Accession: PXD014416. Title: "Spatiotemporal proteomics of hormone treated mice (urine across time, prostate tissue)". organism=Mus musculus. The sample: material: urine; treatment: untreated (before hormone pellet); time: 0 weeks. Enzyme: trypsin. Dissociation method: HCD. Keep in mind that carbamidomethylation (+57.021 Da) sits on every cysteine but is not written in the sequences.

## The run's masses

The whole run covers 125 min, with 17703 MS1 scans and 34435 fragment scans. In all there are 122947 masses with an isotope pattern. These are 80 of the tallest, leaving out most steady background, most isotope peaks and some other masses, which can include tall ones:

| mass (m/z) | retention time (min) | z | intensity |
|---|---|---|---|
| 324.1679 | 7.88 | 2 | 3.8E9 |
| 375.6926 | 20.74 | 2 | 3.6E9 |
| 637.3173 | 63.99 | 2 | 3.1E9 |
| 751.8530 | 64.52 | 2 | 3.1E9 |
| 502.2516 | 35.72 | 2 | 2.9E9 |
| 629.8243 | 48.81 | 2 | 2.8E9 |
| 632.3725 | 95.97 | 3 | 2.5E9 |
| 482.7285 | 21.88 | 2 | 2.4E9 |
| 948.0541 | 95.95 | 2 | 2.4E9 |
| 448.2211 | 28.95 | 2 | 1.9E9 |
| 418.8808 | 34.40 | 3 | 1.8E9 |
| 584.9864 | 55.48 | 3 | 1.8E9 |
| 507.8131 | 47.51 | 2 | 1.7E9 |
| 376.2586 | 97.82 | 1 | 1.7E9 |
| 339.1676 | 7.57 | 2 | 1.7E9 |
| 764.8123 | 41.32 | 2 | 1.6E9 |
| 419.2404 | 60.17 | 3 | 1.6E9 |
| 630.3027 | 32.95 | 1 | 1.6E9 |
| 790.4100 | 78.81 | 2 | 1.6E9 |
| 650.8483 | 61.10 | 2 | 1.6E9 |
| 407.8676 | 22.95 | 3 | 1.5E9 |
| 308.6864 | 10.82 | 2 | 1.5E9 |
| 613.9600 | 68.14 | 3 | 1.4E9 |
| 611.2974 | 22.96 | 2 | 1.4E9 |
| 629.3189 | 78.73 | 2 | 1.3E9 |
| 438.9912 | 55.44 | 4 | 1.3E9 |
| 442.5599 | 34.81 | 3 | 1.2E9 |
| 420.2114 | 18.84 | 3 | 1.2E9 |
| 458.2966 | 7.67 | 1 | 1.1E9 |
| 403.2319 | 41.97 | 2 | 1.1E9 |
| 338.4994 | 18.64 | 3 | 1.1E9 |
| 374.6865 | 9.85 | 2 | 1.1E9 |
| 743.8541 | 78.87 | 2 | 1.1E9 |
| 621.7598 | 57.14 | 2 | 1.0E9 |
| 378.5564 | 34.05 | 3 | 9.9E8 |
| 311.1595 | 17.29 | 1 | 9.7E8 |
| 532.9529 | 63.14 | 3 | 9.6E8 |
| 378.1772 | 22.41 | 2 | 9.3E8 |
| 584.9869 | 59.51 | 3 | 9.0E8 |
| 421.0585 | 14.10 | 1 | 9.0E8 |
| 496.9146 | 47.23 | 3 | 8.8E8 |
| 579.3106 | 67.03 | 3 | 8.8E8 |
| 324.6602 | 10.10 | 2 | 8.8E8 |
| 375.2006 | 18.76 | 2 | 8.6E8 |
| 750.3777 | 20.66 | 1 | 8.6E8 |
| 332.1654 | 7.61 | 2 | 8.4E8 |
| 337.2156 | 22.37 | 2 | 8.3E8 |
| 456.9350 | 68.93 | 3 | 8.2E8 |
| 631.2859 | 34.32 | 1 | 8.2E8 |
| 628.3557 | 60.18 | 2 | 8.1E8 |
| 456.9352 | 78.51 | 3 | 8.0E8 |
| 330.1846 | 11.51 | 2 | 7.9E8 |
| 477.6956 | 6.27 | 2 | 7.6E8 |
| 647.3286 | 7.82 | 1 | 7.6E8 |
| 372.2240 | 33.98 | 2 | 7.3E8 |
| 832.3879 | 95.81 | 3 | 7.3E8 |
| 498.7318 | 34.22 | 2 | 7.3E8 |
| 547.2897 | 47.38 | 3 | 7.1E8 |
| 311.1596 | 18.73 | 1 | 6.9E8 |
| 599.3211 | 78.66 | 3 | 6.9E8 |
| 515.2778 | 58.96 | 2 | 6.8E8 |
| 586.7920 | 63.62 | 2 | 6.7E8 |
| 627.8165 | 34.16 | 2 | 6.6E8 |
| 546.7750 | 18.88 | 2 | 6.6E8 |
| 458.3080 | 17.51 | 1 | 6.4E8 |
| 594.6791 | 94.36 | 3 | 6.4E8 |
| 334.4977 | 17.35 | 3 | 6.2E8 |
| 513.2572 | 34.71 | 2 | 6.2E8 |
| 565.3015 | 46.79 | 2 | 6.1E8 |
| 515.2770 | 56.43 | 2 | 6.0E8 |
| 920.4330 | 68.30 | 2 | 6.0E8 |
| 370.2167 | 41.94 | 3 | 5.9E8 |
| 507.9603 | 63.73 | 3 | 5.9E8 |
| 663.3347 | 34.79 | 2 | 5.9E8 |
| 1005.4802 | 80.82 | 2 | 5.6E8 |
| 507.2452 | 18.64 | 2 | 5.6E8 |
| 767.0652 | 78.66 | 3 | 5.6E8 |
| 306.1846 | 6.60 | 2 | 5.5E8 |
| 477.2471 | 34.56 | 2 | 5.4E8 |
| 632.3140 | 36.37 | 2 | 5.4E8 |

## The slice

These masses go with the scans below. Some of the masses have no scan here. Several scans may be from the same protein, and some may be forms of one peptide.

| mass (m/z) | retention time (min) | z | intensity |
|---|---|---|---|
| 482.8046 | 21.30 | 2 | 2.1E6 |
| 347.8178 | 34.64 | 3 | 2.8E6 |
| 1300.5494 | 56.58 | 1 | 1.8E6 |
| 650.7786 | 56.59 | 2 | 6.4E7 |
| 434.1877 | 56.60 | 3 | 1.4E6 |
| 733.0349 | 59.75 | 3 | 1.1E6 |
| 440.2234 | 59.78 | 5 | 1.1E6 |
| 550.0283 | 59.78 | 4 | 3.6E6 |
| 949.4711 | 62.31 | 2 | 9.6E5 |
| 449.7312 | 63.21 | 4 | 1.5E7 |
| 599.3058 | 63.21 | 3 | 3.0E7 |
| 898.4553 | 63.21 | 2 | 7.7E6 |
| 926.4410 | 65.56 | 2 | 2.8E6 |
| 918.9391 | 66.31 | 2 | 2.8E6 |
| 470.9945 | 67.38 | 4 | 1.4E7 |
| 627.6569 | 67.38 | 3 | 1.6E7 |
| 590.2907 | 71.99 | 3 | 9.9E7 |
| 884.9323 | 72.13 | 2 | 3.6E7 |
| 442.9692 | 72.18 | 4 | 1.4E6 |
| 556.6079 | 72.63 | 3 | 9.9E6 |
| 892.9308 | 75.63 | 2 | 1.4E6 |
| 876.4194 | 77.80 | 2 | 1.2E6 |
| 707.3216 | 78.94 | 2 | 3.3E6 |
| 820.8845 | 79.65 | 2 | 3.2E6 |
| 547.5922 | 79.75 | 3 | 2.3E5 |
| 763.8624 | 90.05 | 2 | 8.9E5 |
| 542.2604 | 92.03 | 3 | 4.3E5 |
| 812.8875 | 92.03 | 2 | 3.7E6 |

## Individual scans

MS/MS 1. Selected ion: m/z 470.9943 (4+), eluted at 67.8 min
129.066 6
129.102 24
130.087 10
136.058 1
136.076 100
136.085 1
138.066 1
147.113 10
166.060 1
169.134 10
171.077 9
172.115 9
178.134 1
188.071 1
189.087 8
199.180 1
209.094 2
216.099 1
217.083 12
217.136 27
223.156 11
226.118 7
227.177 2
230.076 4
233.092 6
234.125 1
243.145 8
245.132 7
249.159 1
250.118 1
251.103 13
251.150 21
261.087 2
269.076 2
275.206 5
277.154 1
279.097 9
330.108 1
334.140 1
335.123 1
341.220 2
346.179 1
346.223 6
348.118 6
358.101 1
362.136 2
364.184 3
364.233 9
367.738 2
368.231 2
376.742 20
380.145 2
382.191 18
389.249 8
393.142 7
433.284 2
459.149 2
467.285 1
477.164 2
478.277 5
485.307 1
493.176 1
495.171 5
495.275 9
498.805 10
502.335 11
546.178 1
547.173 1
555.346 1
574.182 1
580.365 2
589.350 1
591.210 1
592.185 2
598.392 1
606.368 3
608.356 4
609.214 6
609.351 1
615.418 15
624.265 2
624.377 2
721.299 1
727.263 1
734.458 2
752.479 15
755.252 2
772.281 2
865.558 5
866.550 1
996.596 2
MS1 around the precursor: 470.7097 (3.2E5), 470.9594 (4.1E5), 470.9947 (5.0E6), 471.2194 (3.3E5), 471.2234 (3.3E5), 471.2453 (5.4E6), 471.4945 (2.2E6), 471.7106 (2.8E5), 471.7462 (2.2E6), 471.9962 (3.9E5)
Explained peaks: 147.113 = y1 +K; 275.206 = y2 +K; 389.249 = y3 +N; 502.335 = y4 +I; 615.418 = y5 +L; 752.479 = y6 +H; 376.742 = y6 2+; 865.558 = y7 +I; 433.284 = y7 2+; 996.596 = y8 +M; 498.805 = y8 2+; 555.346 = y9 2+ +I; 217.083 = b2 +TD; 380.145 = b3 +Y; 495.171 = b4 +D; 609.214 = b5 +N; 772.281 = b6 +Y; 129.102 = y1-H2O; 130.087 = y1-NH3; 485.307 = y4-NH3; 598.392 = y5-NH3; 368.231 = y6-NH3 2+; 362.136 = b3-H2O; 477.164 = b4-H2O; 591.210 = b5-H2O; 592.185 = b5-NH3; 755.252 = b6-NH3; 189.087 = a2; 199.180 = internal LI-CO; 217.136 = internal IM-CO; 223.156 = internal IH-CO; 227.177 = internal LI; 230.076 = internal DN; 243.145 = internal NK; 245.132 = internal IM; 249.159 = internal YI-CO; 251.103 = internal DY-CO; 251.150 = internal IH; 277.154 = internal YI; 279.097 = internal DY; 341.220 = internal LIN; 364.233 = internal IHL; 382.191 = internal MIH; 393.142 = internal YDN; 478.277 = internal HLIN; 495.275 = internal IMIH; 136.076 = immonium Y
Peptide: TDYDNYIMIHLINKK
Probability: 99%

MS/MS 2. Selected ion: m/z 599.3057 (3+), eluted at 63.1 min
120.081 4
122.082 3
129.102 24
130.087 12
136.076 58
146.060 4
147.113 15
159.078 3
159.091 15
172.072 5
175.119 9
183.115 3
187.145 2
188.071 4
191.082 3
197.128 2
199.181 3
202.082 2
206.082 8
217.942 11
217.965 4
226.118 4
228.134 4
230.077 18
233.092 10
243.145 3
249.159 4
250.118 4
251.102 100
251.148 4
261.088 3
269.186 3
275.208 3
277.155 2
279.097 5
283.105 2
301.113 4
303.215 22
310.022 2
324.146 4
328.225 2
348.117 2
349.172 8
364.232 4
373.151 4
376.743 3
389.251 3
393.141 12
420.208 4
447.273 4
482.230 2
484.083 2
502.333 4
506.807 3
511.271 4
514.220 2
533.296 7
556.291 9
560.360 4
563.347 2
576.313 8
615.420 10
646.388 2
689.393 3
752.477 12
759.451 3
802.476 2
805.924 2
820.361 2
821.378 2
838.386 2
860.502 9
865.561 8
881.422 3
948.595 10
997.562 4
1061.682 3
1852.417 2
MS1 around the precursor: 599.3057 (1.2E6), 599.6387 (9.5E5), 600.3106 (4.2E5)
Relative to scan 1, this peptide measures about 85.05 Da lighter. Recurring here: that scan's y1, y2, y3, y4, y5, y6, y6 2+ and y7.
Explained peaks: 147.113 = y1 +K; 275.208 = y2 +K; 389.251 = y3 +N; 502.333 = y4 +I; 615.420 = y5 +L; 752.477 = y6 +H; 376.743 = y6 2+; 865.561 = y7 +I; 506.807 = y8 2+ +M(ox); 563.347 = y9 2+ +I; 279.097 = b2 +DY; 129.102 = y1-H2O; 130.087 = y1-NH3; 948.595 = y8-CH4SO; 1061.682 = y9-CH4SO; 261.088 = b2-H2O; 251.102 = a2; 202.082 = internal DN-CO; 228.134 = internal IN; 230.077 = internal DN; 243.145 = internal NK; 249.159 = internal YI-CO; 251.148 = internal IH; 277.155 = internal YI; 364.232 = internal IHL; 393.141 = internal YDN; 511.271 = internal IM(ox)IH; 136.076 = immonium Y
Peptide: DYDNYIM(ox)IHLINKK
Probability: 99%

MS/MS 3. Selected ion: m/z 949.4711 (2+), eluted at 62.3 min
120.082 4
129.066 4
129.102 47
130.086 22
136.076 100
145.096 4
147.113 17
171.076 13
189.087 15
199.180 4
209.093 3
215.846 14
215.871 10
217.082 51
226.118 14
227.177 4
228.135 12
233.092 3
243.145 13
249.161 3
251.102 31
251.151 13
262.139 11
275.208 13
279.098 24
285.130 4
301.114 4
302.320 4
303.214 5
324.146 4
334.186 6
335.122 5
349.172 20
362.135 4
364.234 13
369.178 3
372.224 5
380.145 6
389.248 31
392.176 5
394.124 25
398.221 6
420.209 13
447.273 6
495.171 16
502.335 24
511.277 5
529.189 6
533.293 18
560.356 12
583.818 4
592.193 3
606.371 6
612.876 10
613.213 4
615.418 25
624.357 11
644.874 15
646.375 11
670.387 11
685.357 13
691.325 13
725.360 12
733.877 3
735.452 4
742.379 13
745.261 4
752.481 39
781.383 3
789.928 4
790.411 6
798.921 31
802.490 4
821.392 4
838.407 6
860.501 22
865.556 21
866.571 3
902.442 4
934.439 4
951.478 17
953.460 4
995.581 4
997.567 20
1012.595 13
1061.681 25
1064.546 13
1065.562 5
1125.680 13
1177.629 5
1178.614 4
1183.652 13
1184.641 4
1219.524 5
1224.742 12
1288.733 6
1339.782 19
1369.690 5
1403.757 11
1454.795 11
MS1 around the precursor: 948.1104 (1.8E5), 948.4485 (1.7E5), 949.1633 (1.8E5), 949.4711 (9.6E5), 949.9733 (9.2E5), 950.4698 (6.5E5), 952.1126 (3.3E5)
Relative to scan 1, the neutral mass is about 16.98 Da heavier. Shared peaks include that scan's b4, y1, y2, y3, y4, y5, y6 and y7.
Explained peaks: 147.113 = y1 +K; 275.208 = y2 +K; 389.248 = y3 +N; 502.335 = y4 +I; 615.418 = y5 +L; 752.481 = y6 +H; 865.556 = y7 +I; 1012.595 = y8 +M(ox); 1125.680 = y9 +I; 1288.733 = y10 +Y; 644.874 = y10 2+; 1403.757 = y11 +N(deam); 217.082 = b2 +TD; 380.145 = b3 +Y; 495.171 = b4 +D; 129.102 = y1-H2O; 130.086 = y1-NH3; 372.224 = y3-NH3; 735.452 = y6-NH3; 1061.681 = y9-CH4SO; 1224.742 = y10-CH4SO; 612.876 = y10-CH4SO 2+; 1454.795 = y12-CH4SO; 362.135 = b3-H2O; 592.193 = b5-H2O; 1219.524 = b10-CH4SO; 189.087 = a2; 364.234 = internal IHL; 394.124 = internal DYD; 136.076 = immonium Y
Peptide: TDYDN(deam)YIM(ox)IHLINKK
Probability: 99%

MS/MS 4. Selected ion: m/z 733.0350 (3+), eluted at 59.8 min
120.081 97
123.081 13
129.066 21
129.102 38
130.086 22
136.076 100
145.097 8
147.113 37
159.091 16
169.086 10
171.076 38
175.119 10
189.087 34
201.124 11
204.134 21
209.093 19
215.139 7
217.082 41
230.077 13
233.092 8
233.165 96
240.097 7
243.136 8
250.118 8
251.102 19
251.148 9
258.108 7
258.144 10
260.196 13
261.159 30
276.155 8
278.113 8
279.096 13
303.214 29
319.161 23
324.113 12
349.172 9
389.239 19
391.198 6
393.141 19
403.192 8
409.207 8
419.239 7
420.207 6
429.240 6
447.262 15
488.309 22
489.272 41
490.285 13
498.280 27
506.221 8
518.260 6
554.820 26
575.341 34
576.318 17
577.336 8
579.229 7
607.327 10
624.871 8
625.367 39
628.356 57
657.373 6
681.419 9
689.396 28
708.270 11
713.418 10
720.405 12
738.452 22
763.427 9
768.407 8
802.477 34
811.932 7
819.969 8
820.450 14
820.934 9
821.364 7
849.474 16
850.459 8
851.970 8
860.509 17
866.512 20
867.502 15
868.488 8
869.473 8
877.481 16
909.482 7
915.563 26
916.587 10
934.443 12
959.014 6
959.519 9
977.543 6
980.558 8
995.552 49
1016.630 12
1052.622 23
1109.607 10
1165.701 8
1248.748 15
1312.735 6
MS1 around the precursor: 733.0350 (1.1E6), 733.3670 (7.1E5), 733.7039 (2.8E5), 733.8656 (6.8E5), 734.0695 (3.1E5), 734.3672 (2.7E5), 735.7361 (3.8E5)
Relative to scan 1, the neutral mass is about 316.14 Da heavier. Recurring here: scan 1's b2 and y1. Shifted by that mass, divided by the ion's charge: that scan's y8 to 1312.735 (y11 here), y9 2+ to 713.418 (y12 2+ here).
Explained peaks: 147.113 = y1 +K; 204.134 = y2 +G; 319.161 = y3 +D; 689.396 = y6 +NKK; 802.477 = y7 +I; 915.563 = y8 +L; 1052.622 = y9 +H; 1165.701 = y10 +I; 1312.735 = y11 +M(ox); 713.418 = y12 2+ +I; 851.970 = y14 2+ +NY; 909.482 = y15 2+ +D; 217.082 = b2 +TD; 129.102 = y1-H2O; 130.086 = y1-NH3; 1248.748 = y11-CH4SO; 681.419 = y12-CH4SO 2+; 819.969 = y14-CH4SO 2+; 877.481 = y15-CH4SO 2+; 189.087 = a2; 391.198 = internal NYI; 393.141 = internal YDN; 506.221 = internal DNYI; 136.076 = immonium Y
Peptide: TDYDNYIM(ox)IHLINKKDGK
Probability: 99%

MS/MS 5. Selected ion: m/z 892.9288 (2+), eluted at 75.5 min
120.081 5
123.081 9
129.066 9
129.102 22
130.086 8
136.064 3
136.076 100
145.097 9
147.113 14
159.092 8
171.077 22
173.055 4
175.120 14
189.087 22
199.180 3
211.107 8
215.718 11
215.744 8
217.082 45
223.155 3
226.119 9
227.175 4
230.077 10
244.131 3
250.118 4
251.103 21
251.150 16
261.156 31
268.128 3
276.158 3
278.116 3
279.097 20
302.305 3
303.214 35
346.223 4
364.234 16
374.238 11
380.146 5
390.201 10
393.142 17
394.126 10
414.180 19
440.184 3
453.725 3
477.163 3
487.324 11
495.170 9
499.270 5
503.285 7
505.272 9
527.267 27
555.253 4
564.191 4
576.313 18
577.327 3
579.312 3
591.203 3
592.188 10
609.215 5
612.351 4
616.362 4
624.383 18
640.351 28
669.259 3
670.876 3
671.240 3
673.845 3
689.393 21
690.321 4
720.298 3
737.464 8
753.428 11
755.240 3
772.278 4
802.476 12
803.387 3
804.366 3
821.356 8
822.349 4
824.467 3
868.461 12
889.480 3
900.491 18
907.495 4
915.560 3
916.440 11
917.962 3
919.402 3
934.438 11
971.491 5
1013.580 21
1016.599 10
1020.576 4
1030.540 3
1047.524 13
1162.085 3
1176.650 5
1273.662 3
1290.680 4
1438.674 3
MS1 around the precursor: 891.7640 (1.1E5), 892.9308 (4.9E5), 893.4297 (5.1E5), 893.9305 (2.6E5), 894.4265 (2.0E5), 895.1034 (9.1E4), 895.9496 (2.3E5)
Against scan 1, this peptide measures about 96.11 Da lighter. Recurring here: scan 1's b2, b3, b4, b5, b6 and y1. Moved by the same mass: scan 1's y8 to 900.491 (y7 here).
Explained peaks: 147.113 = y1 +K; 261.156 = y2 +N; 374.238 = y3 +I; 487.324 = y4 +L; 624.383 = y5 +H; 737.464 = y6 +I; 900.491 = y7 +M(diox); 1013.580 = y8 +I; 1176.650 = y9 +Y; 1290.680 = y10 +N; 217.082 = b2 +TD; 380.146 = b3 +Y; 495.170 = b4 +D; 609.215 = b5 +N; 772.278 = b6 +Y; 129.102 = y1-H2O; 130.086 = y1-NH3; 244.131 = y2-NH3; 1273.662 = y10-NH3; 477.163 = b4-H2O; 591.203 = b5-H2O; 592.188 = b5-NH3; 189.087 = a2; 364.234 = internal IHL; 393.142 = internal YDN; 394.126 = internal DYD; 414.180 = internal M(diox)IH; 440.184 = internal YIM(diox); 527.267 = internal IM(diox)IH; 136.076 = immonium Y
Peptide: TDYDNYIM(diox)IHLINK
Probability: 90%

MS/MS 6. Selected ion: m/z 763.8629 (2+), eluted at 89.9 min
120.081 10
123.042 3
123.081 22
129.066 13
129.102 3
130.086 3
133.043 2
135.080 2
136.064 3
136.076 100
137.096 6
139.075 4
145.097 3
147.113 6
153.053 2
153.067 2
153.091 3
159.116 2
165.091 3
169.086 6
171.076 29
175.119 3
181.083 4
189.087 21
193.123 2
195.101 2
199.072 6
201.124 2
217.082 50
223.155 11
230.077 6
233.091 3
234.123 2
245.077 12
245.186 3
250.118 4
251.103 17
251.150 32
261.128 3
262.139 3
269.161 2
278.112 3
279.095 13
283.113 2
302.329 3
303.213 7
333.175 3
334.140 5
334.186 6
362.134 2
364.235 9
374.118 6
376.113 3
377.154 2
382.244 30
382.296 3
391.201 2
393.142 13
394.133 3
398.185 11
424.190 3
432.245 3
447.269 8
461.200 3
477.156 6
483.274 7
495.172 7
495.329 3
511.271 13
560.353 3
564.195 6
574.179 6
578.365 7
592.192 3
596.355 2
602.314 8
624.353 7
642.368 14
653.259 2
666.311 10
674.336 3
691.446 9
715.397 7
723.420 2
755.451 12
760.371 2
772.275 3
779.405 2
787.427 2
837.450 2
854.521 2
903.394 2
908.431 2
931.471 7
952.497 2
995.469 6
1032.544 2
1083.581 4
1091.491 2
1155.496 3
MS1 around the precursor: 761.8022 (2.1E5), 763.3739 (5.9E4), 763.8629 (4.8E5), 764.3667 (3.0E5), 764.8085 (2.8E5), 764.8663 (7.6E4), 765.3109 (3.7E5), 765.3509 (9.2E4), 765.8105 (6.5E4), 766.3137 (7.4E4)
Compared with scan 4, the neutral mass is about 670.37 Da lighter. Shared peaks include that scan's b2. Moved by the same mass: that scan's y8 to 245.186 (y2 here), y9 to 382.244 (y3 here), y10 to 495.329 (y4 here), y11 to 642.368 (y5 here).
Explained peaks: 245.186 = y2 +LI; 382.244 = y3 +H; 495.329 = y4 +I; 642.368 = y5 +M(ox); 755.451 = y6 +I; 217.082 = b2 +TD; 495.172 = b4 +YD; 772.275 = b6 +NY; 364.235 = y3-H2O; 578.365 = y5-CH4SO; 691.446 = y6-CH4SO; 1083.581 = y9-CH4SO; 199.072 = b2-H2O; 362.134 = b3-H2O; 592.192 = b5-NH3; 189.087 = a2; 391.201 = internal NYI; 393.142 = internal YDN; 398.185 = internal M(ox)IH; 424.190 = internal YIM(ox); 511.271 = internal IM(ox)IH; 136.076 = immonium Y
Peptide: TDYDNYIM(ox)IHLI
Probability: 99%

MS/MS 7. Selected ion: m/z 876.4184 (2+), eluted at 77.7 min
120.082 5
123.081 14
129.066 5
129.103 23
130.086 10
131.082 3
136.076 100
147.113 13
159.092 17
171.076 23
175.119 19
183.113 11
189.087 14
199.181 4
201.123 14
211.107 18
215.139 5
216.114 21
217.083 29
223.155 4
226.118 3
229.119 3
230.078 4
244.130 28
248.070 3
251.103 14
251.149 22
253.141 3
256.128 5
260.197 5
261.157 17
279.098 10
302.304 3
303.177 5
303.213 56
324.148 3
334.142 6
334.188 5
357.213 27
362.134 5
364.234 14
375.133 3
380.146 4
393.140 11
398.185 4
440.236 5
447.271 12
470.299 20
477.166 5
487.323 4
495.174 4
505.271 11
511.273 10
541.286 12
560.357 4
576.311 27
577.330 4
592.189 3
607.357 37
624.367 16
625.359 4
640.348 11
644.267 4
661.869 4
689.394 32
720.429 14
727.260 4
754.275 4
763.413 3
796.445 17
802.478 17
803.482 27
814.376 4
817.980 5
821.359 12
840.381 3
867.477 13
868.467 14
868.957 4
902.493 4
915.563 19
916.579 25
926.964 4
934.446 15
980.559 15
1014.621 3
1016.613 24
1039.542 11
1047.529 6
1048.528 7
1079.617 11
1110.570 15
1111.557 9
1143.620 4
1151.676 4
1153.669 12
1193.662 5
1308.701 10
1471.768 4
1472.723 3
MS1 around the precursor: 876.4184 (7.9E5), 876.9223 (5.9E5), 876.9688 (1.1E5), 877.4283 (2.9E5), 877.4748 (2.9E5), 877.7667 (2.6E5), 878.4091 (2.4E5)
Explained peaks: -
Peptide: no confident match

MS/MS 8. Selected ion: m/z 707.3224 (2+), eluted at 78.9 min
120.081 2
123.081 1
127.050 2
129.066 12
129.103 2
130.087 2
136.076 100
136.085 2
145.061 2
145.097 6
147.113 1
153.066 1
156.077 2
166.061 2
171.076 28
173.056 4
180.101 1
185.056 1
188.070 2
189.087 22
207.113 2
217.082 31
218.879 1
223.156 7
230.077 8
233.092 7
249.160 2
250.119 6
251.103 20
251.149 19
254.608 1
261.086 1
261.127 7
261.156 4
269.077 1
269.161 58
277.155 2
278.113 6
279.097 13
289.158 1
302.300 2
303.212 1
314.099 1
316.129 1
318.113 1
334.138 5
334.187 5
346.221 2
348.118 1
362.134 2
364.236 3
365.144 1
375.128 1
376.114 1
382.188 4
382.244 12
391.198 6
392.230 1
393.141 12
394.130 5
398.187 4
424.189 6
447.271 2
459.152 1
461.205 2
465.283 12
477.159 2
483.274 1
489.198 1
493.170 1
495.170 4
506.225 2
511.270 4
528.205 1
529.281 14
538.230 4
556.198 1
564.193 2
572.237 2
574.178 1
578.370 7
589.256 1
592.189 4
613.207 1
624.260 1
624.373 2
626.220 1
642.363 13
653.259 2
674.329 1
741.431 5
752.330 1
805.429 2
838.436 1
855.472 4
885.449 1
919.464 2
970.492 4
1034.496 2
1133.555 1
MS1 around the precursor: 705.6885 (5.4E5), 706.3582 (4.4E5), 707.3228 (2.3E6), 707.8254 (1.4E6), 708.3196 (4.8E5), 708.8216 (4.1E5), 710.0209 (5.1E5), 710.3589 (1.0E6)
Compared with scan 6, the neutral mass is about 113.08 Da lighter. Recurring here: that scan's b2 and b4. Shifted by that mass: that scan's y3 to 269.161 (y2 here), y4 to 382.244 (y3 here), y5 to 529.281 (y4 here), y6 to 642.363 (y5 here).
Explained peaks: 269.161 = y2 +HL; 382.244 = y3 +I; 529.281 = y4 +M(ox); 642.363 = y5 +I; 805.429 = y6 +Y; 919.464 = y7 +N; 1034.496 = y8 +D; 217.082 = b2 +TD; 495.170 = b4 +YD; 251.149 = y2-H2O; 364.236 = y3-H2O; 465.283 = y4-CH4SO; 511.270 = y4-H2O; 741.431 = y6-CH4SO; 855.472 = y7-CH4SO; 970.492 = y8-CH4SO; 1133.555 = y9-CH4SO; 362.134 = b3-H2O; 477.159 = b4-H2O; 592.189 = b5-NH3; 189.087 = a2; 230.077 = internal DN; 249.160 = internal YI-CO; 250.119 = internal NY-CO; 251.103 = internal DY-CO; 261.127 = internal IM(ox); 277.155 = internal YI; 278.113 = internal NY; 279.097 = internal DY; 391.198 = internal NYI; 393.141 = internal YDN; 398.187 = internal M(ox)IH; 424.189 = internal YIM(ox); 506.225 = internal DNYI; 538.230 = internal NYIM(ox); 136.076 = immonium Y
Peptide: TDYDNYIM(ox)IHL
Probability: 99%

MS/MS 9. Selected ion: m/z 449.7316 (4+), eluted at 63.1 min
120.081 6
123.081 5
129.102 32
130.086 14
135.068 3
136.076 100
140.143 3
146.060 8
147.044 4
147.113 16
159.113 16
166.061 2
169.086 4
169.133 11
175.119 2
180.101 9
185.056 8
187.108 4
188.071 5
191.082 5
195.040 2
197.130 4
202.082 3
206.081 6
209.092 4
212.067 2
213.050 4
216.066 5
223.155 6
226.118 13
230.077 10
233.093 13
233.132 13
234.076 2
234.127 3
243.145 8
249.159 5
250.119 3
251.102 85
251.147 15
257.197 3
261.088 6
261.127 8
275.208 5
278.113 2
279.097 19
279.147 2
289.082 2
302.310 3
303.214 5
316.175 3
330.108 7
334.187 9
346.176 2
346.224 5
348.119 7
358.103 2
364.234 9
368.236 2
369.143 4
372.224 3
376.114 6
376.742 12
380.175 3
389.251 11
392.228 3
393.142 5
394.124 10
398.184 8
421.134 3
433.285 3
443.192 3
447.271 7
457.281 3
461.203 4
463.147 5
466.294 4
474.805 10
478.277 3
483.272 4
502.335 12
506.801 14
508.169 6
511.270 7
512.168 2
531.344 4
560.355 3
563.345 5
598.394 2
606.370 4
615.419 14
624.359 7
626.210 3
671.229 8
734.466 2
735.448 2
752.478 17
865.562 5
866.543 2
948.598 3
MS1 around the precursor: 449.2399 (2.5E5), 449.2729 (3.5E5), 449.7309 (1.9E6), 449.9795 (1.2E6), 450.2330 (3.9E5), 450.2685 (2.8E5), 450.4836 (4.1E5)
Same neutral mass as scan 2, in a different charge state and at about the same time. Shared peaks include that scan's y3, y4, y5, y6, y6 2+, y7, y8 2+ and y9 2+.
Explained peaks: 147.113 = y1 +K; 275.208 = y2 +K; 389.251 = y3 +N; 502.335 = y4 +I; 615.419 = y5 +L; 752.478 = y6 +H; 376.742 = y6 2+; 865.562 = y7 +I; 433.285 = y7 2+; 506.801 = y8 2+ +M(ox); 563.345 = y9 2+ +I; 279.097 = b2 +DY; 394.124 = b3 +D; 508.169 = b4 +N; 671.229 = b5 +Y; 129.102 = y1-H2O; 130.086 = y1-NH3; 257.197 = y2-H2O; 372.224 = y3-NH3; 598.394 = y5-NH3; 735.448 = y6-NH3; 948.598 = y8-CH4SO; 474.805 = y8-CH4SO 2+; 531.344 = y9-CH4SO 2+; 261.088 = b2-H2O; 376.114 = b3-H2O; 251.102 = a2; 202.082 = internal DN-CO; 230.077 = internal DN; 233.132 = internal IM(ox)-CO; 243.145 = internal NK; 250.119 = internal NY-CO; 261.127 = internal IM(ox); 278.113 = internal NY; 364.234 = internal IHL; 393.142 = internal YDN; 398.184 = internal M(ox)IH; 478.277 = internal HLIN; 511.270 = internal IM(ox)IH; 136.076 = immonium Y
Peptide: DYDNYIM(ox)IHLINKK
Probability: 99%

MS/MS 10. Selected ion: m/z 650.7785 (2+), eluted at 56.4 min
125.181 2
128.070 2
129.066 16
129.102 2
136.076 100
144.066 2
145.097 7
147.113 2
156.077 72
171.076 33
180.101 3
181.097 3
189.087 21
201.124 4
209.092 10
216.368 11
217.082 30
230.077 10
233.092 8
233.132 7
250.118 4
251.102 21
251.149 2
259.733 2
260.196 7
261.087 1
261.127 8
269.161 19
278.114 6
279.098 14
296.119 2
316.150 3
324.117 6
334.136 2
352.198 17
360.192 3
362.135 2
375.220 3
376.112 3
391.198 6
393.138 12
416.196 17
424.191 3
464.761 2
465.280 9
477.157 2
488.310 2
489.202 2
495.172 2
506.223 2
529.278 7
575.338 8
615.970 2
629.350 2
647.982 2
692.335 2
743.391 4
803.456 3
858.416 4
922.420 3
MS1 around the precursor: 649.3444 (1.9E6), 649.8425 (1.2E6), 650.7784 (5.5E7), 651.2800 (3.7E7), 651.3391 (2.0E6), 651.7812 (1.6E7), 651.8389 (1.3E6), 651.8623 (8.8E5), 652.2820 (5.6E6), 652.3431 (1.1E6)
Against scan 8, the neutral mass is about 113.09 Da lighter. The peaks in common include scan 8's b2 and b4. Moved by the same mass: that scan's y2 to 156.077 (y1 here), y3 to 269.161 (y2 here), y4 to 416.196 (y3 here), y5 to 529.278 (y4 here), y6 to 692.335 (y5 here).
Explained peaks: 156.077 = y1 +H; 269.161 = y2 +I; 416.196 = y3 +M(ox); 529.278 = y4 +I; 692.335 = y5 +Y; 217.082 = b2 +TD; 495.172 = b4 +YD; 251.149 = y2-H2O; 352.198 = y3-CH4SO; 465.280 = y4-CH4SO; 362.135 = b3-H2O; 477.157 = b4-H2O; 189.087 = a2; 230.077 = internal DN; 233.132 = internal IM(ox)-CO; 250.118 = internal NY-CO; 251.102 = internal DY-CO; 261.127 = internal IM(ox); 278.114 = internal NY; 279.098 = internal DY; 391.198 = internal NYI; 393.138 = internal YDN; 424.191 = internal YIM(ox); 506.223 = internal DNYI; 136.076 = immonium Y
Peptide: TDYDNYIM(ox)IH
Probability: 99%

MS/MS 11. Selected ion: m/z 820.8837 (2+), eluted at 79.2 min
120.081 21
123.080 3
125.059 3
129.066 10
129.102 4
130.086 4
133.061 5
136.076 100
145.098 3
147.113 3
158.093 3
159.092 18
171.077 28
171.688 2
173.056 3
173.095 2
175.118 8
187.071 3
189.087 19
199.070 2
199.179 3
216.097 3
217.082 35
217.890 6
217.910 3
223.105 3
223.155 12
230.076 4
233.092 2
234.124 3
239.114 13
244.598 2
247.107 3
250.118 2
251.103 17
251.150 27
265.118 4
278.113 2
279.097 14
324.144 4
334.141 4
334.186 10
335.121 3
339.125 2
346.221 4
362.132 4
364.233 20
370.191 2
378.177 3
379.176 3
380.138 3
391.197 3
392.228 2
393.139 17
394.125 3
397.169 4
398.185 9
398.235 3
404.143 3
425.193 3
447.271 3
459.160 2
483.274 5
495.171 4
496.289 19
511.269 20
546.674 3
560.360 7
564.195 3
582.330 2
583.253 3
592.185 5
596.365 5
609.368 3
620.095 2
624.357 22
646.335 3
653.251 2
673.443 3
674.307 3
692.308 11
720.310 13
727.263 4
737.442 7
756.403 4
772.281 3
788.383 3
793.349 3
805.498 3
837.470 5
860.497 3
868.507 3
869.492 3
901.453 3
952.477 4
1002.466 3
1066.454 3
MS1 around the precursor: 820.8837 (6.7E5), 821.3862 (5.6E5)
Compared with scan 6, this peptide measures about 114.04 Da heavier. Shared peaks include scan 6's b2, b4 and b6. Moved by the same mass: that scan's y3 to 496.289 (y4 here), y4 to 609.368 (y5 here), y5 to 756.403 (y6 here), y6 to 869.492 (y7 here).
Explained peaks: 133.061 = y1 +N; 496.289 = y4 +HLI; 609.368 = y5 +I; 756.403 = y6 +M(ox); 869.492 = y7 +I; 217.082 = b2 +TD; 380.138 = b3 +Y; 495.171 = b4 +D; 772.281 = b6 +NY; 370.191 = y6-NH3 2+; 199.070 = b2-H2O; 362.132 = b3-H2O; 592.185 = b5-NH3; 189.087 = a2; 364.233 = internal IHL; 391.197 = internal NYI; 393.139 = internal YDN; 394.125 = internal DYD; 398.185 = internal M(ox)IH; 511.269 = internal IM(ox)IH; 136.076 = immonium Y
Peptide: TDYDNYIM(ox)IHLIN
Probability: 99%

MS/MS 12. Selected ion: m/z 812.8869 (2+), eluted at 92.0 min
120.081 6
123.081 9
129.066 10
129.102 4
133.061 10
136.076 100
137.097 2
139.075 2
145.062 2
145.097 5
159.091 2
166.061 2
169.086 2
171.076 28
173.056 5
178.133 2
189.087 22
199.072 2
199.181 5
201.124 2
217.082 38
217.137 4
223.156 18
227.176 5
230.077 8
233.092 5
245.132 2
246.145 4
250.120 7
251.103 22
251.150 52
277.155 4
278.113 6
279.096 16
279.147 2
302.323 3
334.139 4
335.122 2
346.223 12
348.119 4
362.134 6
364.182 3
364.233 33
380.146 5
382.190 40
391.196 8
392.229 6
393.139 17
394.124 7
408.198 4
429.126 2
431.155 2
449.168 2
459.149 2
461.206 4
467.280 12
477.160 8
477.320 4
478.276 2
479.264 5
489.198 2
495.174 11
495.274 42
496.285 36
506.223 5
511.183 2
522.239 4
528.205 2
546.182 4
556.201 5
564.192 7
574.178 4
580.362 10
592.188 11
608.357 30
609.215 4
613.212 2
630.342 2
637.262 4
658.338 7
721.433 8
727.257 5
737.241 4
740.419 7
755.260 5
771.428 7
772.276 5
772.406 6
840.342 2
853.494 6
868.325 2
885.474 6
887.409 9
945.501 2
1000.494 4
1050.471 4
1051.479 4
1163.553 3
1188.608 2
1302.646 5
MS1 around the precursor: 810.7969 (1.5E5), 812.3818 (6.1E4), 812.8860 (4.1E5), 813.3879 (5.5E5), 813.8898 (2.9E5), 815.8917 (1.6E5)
Relative to scan 11, the neutral mass is about 15.99 Da lighter. The peaks in common include scan 11's b2, b3, b4, b6, y1 and y4. Moved by the same mass: scan 11's y6 to 740.419, y7 to 853.494.
Explained peaks: 133.061 = y1 +N; 246.145 = y2 +I; 496.285 = y4 +HL; 740.419 = y6 +MI; 853.494 = y7 +I; 217.082 = b2 +TD; 380.146 = b3 +Y; 495.174 = b4 +D; 609.215 = b5 +N; 772.276 = b6 +Y; 478.276 = y4-H2O; 479.264 = y4-NH3; 199.072 = b2-H2O; 362.134 = b3-H2O; 477.160 = b4-H2O; 592.188 = b5-NH3; 755.260 = b6-NH3; 868.325 = b7-NH3; 189.087 = a2; 364.233 = internal IHL; 382.190 = internal MIH; 391.196 = internal NYI; 393.139 = internal YDN; 394.124 = internal DYD; 408.198 = internal YIM; 477.320 = internal IHLI; 495.274 = internal IMIH; 506.223 = internal DNYI; 522.239 = internal NYIM; 556.201 = internal YDNY; 136.076 = immonium Y
Peptide: TDYDNYIMIHLIN
Probability: 99%

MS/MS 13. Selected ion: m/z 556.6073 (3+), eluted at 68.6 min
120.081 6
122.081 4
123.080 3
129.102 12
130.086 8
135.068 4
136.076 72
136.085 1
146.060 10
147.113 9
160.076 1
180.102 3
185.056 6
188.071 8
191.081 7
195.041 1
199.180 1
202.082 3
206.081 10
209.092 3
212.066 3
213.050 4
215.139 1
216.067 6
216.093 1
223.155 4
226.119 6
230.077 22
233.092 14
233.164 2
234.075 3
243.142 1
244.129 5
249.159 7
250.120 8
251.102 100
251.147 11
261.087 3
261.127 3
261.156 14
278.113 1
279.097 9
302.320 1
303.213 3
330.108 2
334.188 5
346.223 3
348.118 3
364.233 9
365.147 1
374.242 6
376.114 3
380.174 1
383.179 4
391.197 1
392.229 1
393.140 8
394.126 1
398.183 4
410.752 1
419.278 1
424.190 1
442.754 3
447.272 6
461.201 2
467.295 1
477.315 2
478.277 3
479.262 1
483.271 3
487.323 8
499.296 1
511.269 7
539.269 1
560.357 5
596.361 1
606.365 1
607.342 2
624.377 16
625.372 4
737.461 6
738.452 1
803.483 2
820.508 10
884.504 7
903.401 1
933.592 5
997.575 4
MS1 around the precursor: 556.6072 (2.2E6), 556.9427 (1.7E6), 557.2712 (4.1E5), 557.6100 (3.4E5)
Relative to scan 2, this peptide measures about 128.10 Da lighter. Shared peaks include scan 2's b2 and y1. Shifted by that mass: scan 2's y3 to 261.156 (y2 here), y4 to 374.242 (y3 here), y5 to 487.323 (y4 here), y6 to 624.377 (y5 here), y7 to 737.461 (y6 here).
Explained peaks: 147.113 = y1 +K; 261.156 = y2 +N; 374.242 = y3 +I; 487.323 = y4 +L; 624.377 = y5 +H; 737.461 = y6 +I; 884.504 = y7 +M(ox); 442.754 = y7 2+; 997.575 = y8 +I; 499.296 = y8 2+; 279.097 = b2 +DY; 394.126 = b3 +D; 129.102 = y1-H2O; 130.086 = y1-NH3; 244.129 = y2-NH3; 820.508 = y7-CH4SO; 410.752 = y7-CH4SO 2+; 933.592 = y8-CH4SO; 467.295 = y8-CH4SO 2+; 261.087 = b2-H2O; 376.114 = b3-H2O; 251.102 = a2; 202.082 = internal DN-CO; 230.077 = internal DN; 250.120 = internal NY-CO; 261.127 = internal IM(ox); 278.113 = internal NY; 364.233 = internal IHL; 391.197 = internal NYI; 393.140 = internal YDN; 398.183 = internal M(ox)IH; 424.190 = internal YIM(ox); 477.315 = internal IHLI; 478.277 = internal HLIN; 511.269 = internal IM(ox)IH; 136.076 = immonium Y
Peptide: DYDNYIM(ox)IHLINK
Probability: 99%

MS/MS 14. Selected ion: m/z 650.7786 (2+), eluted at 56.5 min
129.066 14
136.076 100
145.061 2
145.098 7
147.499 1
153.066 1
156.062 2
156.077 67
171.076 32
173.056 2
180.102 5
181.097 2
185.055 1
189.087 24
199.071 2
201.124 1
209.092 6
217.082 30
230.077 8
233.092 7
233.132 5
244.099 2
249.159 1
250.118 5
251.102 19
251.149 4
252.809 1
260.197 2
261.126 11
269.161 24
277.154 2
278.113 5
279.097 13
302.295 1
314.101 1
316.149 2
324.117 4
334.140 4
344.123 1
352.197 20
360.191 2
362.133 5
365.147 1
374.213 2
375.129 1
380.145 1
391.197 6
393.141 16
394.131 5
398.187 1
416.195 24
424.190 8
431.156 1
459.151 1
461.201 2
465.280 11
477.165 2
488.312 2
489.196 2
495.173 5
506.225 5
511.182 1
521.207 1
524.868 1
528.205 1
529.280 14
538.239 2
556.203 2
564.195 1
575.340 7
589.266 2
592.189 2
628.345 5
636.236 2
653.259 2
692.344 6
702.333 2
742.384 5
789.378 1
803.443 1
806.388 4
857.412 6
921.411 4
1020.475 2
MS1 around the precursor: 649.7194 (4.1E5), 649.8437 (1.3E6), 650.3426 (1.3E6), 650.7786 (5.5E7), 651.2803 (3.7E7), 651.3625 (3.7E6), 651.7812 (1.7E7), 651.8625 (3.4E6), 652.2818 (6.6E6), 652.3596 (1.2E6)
The same precursor as scan 10 and at about the same time. Shared peaks include that scan's b2, b4, y1, y2, y3, y4 and y5.
Explained peaks: 156.077 = y1 +H; 269.161 = y2 +I; 416.195 = y3 +M(ox); 529.280 = y4 +I; 692.344 = y5 +Y; 806.388 = y6 +N; 921.411 = y7 +D; 217.082 = b2 +TD; 380.145 = b3 +Y; 495.173 = b4 +D; 251.149 = y2-H2O; 352.197 = y3-CH4SO; 398.187 = y3-H2O; 465.280 = y4-CH4SO; 628.345 = y5-CH4SO; 742.384 = y6-CH4SO; 857.412 = y7-CH4SO; 1020.475 = y8-CH4SO; 199.071 = b2-H2O; 362.133 = b3-H2O; 477.165 = b4-H2O; 592.189 = b5-NH3; 189.087 = a2; 230.077 = internal DN; 233.132 = internal IM(ox)-CO; 249.159 = internal YI-CO; 250.118 = internal NY-CO; 251.102 = internal DY-CO; 261.126 = internal IM(ox); 277.154 = internal YI; 278.113 = internal NY; 279.097 = internal DY; 374.213 = internal IM(ox)I; 391.197 = internal NYI; 393.141 = internal YDN; 424.190 = internal YIM(ox); 506.225 = internal DNYI; 556.203 = internal YDNY; 136.076 = immonium Y
Peptide: TDYDNYIM(ox)IH
Probability: 99%

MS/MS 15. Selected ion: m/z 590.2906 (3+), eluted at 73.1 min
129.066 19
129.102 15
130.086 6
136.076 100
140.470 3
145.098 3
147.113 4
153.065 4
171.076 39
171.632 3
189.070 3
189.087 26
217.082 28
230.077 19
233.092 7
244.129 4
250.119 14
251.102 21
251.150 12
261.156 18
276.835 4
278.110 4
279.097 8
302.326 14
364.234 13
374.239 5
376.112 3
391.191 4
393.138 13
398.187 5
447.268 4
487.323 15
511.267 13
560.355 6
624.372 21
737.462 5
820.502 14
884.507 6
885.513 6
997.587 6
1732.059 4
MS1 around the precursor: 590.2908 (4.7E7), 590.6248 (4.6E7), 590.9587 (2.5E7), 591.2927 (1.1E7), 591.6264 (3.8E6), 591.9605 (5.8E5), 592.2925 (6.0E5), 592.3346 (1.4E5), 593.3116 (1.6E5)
Relative to scan 13, this peptide measures about 101.05 Da heavier. Shared peaks include that scan's y1, y2, y3, y4, y6, y7 and y8.
Explained peaks: 147.113 = y1 +K; 261.156 = y2 +N; 374.239 = y3 +I; 487.323 = y4 +L; 737.462 = y6 +IH; 884.507 = y7 +M(ox); 997.587 = y8 +I; 217.082 = b2 +TD; 129.102 = y1-H2O; 130.086 = y1-NH3; 244.129 = y2-NH3; 820.502 = y7-CH4SO; 189.087 = a2; 230.077 = internal DN; 251.102 = internal DY-CO; 251.150 = internal IH; 279.097 = internal DY; 364.234 = internal IHL; 393.138 = internal YDN; 398.187 = internal M(ox)IH; 511.267 = internal IM(ox)IH; 136.076 = immonium Y; 885.513 = y7 13C
Peptide: TDYDNYIM(ox)IHLINK
Probability: 99%

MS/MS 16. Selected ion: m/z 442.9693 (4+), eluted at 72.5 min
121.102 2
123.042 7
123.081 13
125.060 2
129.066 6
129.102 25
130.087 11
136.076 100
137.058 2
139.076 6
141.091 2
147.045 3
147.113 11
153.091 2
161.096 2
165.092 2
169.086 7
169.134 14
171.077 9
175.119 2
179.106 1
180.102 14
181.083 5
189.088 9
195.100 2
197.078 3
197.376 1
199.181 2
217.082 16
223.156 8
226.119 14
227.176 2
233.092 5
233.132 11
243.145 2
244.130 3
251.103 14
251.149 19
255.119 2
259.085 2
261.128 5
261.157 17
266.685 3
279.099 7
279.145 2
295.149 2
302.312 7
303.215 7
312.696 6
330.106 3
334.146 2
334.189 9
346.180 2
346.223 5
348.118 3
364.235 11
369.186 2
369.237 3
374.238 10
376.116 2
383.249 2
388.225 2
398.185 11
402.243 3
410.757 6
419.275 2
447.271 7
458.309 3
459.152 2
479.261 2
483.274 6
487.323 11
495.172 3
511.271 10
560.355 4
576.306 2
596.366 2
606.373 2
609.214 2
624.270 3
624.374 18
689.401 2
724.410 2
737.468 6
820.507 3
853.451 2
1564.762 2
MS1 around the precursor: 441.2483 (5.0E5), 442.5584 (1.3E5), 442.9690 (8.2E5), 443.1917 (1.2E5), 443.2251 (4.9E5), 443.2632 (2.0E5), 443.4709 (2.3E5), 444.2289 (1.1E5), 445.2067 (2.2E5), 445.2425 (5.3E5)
The same neutral mass as scan 15, in a different charge state. The peaks in common include that scan's b2, y1, y2, y3, y4 and y6.
Explained peaks: 147.113 = y1 +K; 261.157 = y2 +N; 374.238 = y3 +I; 487.323 = y4 +L; 312.696 = y5 2+ +H; 737.468 = y6 +I; 369.237 = y6 2+; 217.082 = b2 +TD; 495.172 = b4 +YD; 609.214 = b5 +N; 129.102 = y1-H2O; 130.087 = y1-NH3; 243.145 = y2-H2O; 244.130 = y2-NH3; 820.507 = y7-CH4SO; 189.088 = a2; 364.235 = internal IHL; 398.185 = internal M(ox)IH; 511.271 = internal IM(ox)IH; 136.076 = immonium Y
Peptide: TDYDNYIM(ox)IHLINK
Probability: 99%

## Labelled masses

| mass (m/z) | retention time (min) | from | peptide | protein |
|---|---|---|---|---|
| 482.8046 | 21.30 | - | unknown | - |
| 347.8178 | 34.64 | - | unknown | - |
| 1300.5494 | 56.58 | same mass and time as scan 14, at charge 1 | TDYDNYIM(ox)IH | Mup3 (or a close relative) |
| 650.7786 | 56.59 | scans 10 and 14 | TDYDNYIM(ox)IH | Mup3 (or a close relative) |
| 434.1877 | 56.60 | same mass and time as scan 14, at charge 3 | TDYDNYIM(ox)IH | Mup3 (or a close relative) |
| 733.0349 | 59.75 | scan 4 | TDYDNYIM(ox)IHLINKKDGK | Mup3 |
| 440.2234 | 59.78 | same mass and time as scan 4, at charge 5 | TDYDNYIM(ox)IHLINKKDGK | Mup3 |
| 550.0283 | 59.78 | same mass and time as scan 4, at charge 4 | TDYDNYIM(ox)IHLINKKDGK | Mup3 |
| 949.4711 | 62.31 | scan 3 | TDYDN(deam)YIM(ox)IHLINKK | Mup3 (or a close relative) |
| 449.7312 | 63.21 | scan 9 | DYDNYIM(ox)IHLINKK | Mup3 (or a close relative) |
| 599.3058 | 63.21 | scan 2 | DYDNYIM(ox)IHLINKK | Mup3 (or a close relative) |
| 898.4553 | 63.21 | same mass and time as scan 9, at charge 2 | DYDNYIM(ox)IHLINKK | Mup3 (or a close relative) |
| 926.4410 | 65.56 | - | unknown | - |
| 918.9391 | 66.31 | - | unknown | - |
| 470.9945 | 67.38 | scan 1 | TDYDNYIMIHLINKK | Mup3 (or a close relative) |
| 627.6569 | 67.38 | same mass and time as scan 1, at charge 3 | TDYDNYIMIHLINKK | Mup3 (or a close relative) |
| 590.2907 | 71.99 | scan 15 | TDYDNYIM(ox)IHLINK | Mup3 (or a close relative) |
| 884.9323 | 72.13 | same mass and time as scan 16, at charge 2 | TDYDNYIM(ox)IHLINK | Mup3 (or a close relative) |
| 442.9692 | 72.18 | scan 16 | TDYDNYIM(ox)IHLINK | Mup3 (or a close relative) |
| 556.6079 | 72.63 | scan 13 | DYDNYIM(ox)IHLINK | Mup3 (or a close relative) |
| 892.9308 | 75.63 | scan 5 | TDYDNYIM(diox)IHLINK | Mup3 (or a close relative) |
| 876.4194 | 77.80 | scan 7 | unknown | - |
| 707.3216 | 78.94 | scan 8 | TDYDNYIM(ox)IHL | Mup3 (or a close relative) |
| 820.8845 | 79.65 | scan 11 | TDYDNYIM(ox)IHLIN | Mup3 (or a close relative) |
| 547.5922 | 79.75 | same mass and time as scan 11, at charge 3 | TDYDNYIM(ox)IHLIN | Mup3 (or a close relative) |
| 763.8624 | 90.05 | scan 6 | TDYDNYIM(ox)IHLI | Mup3 (or a close relative) |
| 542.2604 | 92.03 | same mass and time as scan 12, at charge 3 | TDYDNYIMIHLIN | Mup3 (or a close relative) |
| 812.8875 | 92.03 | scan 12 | TDYDNYIMIHLIN | Mup3 (or a close relative) |

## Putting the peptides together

- Scans 1, 2, 3, 4, 5, 6, 8, 9, 10, 11, 12, 13, 14, 15 and 16: 9 peptides of Major urinary protein 3 (Mup3, P04939). These scans cover residues 117-134 of its 184 residues. 8 of the peptides could also come from a close relative.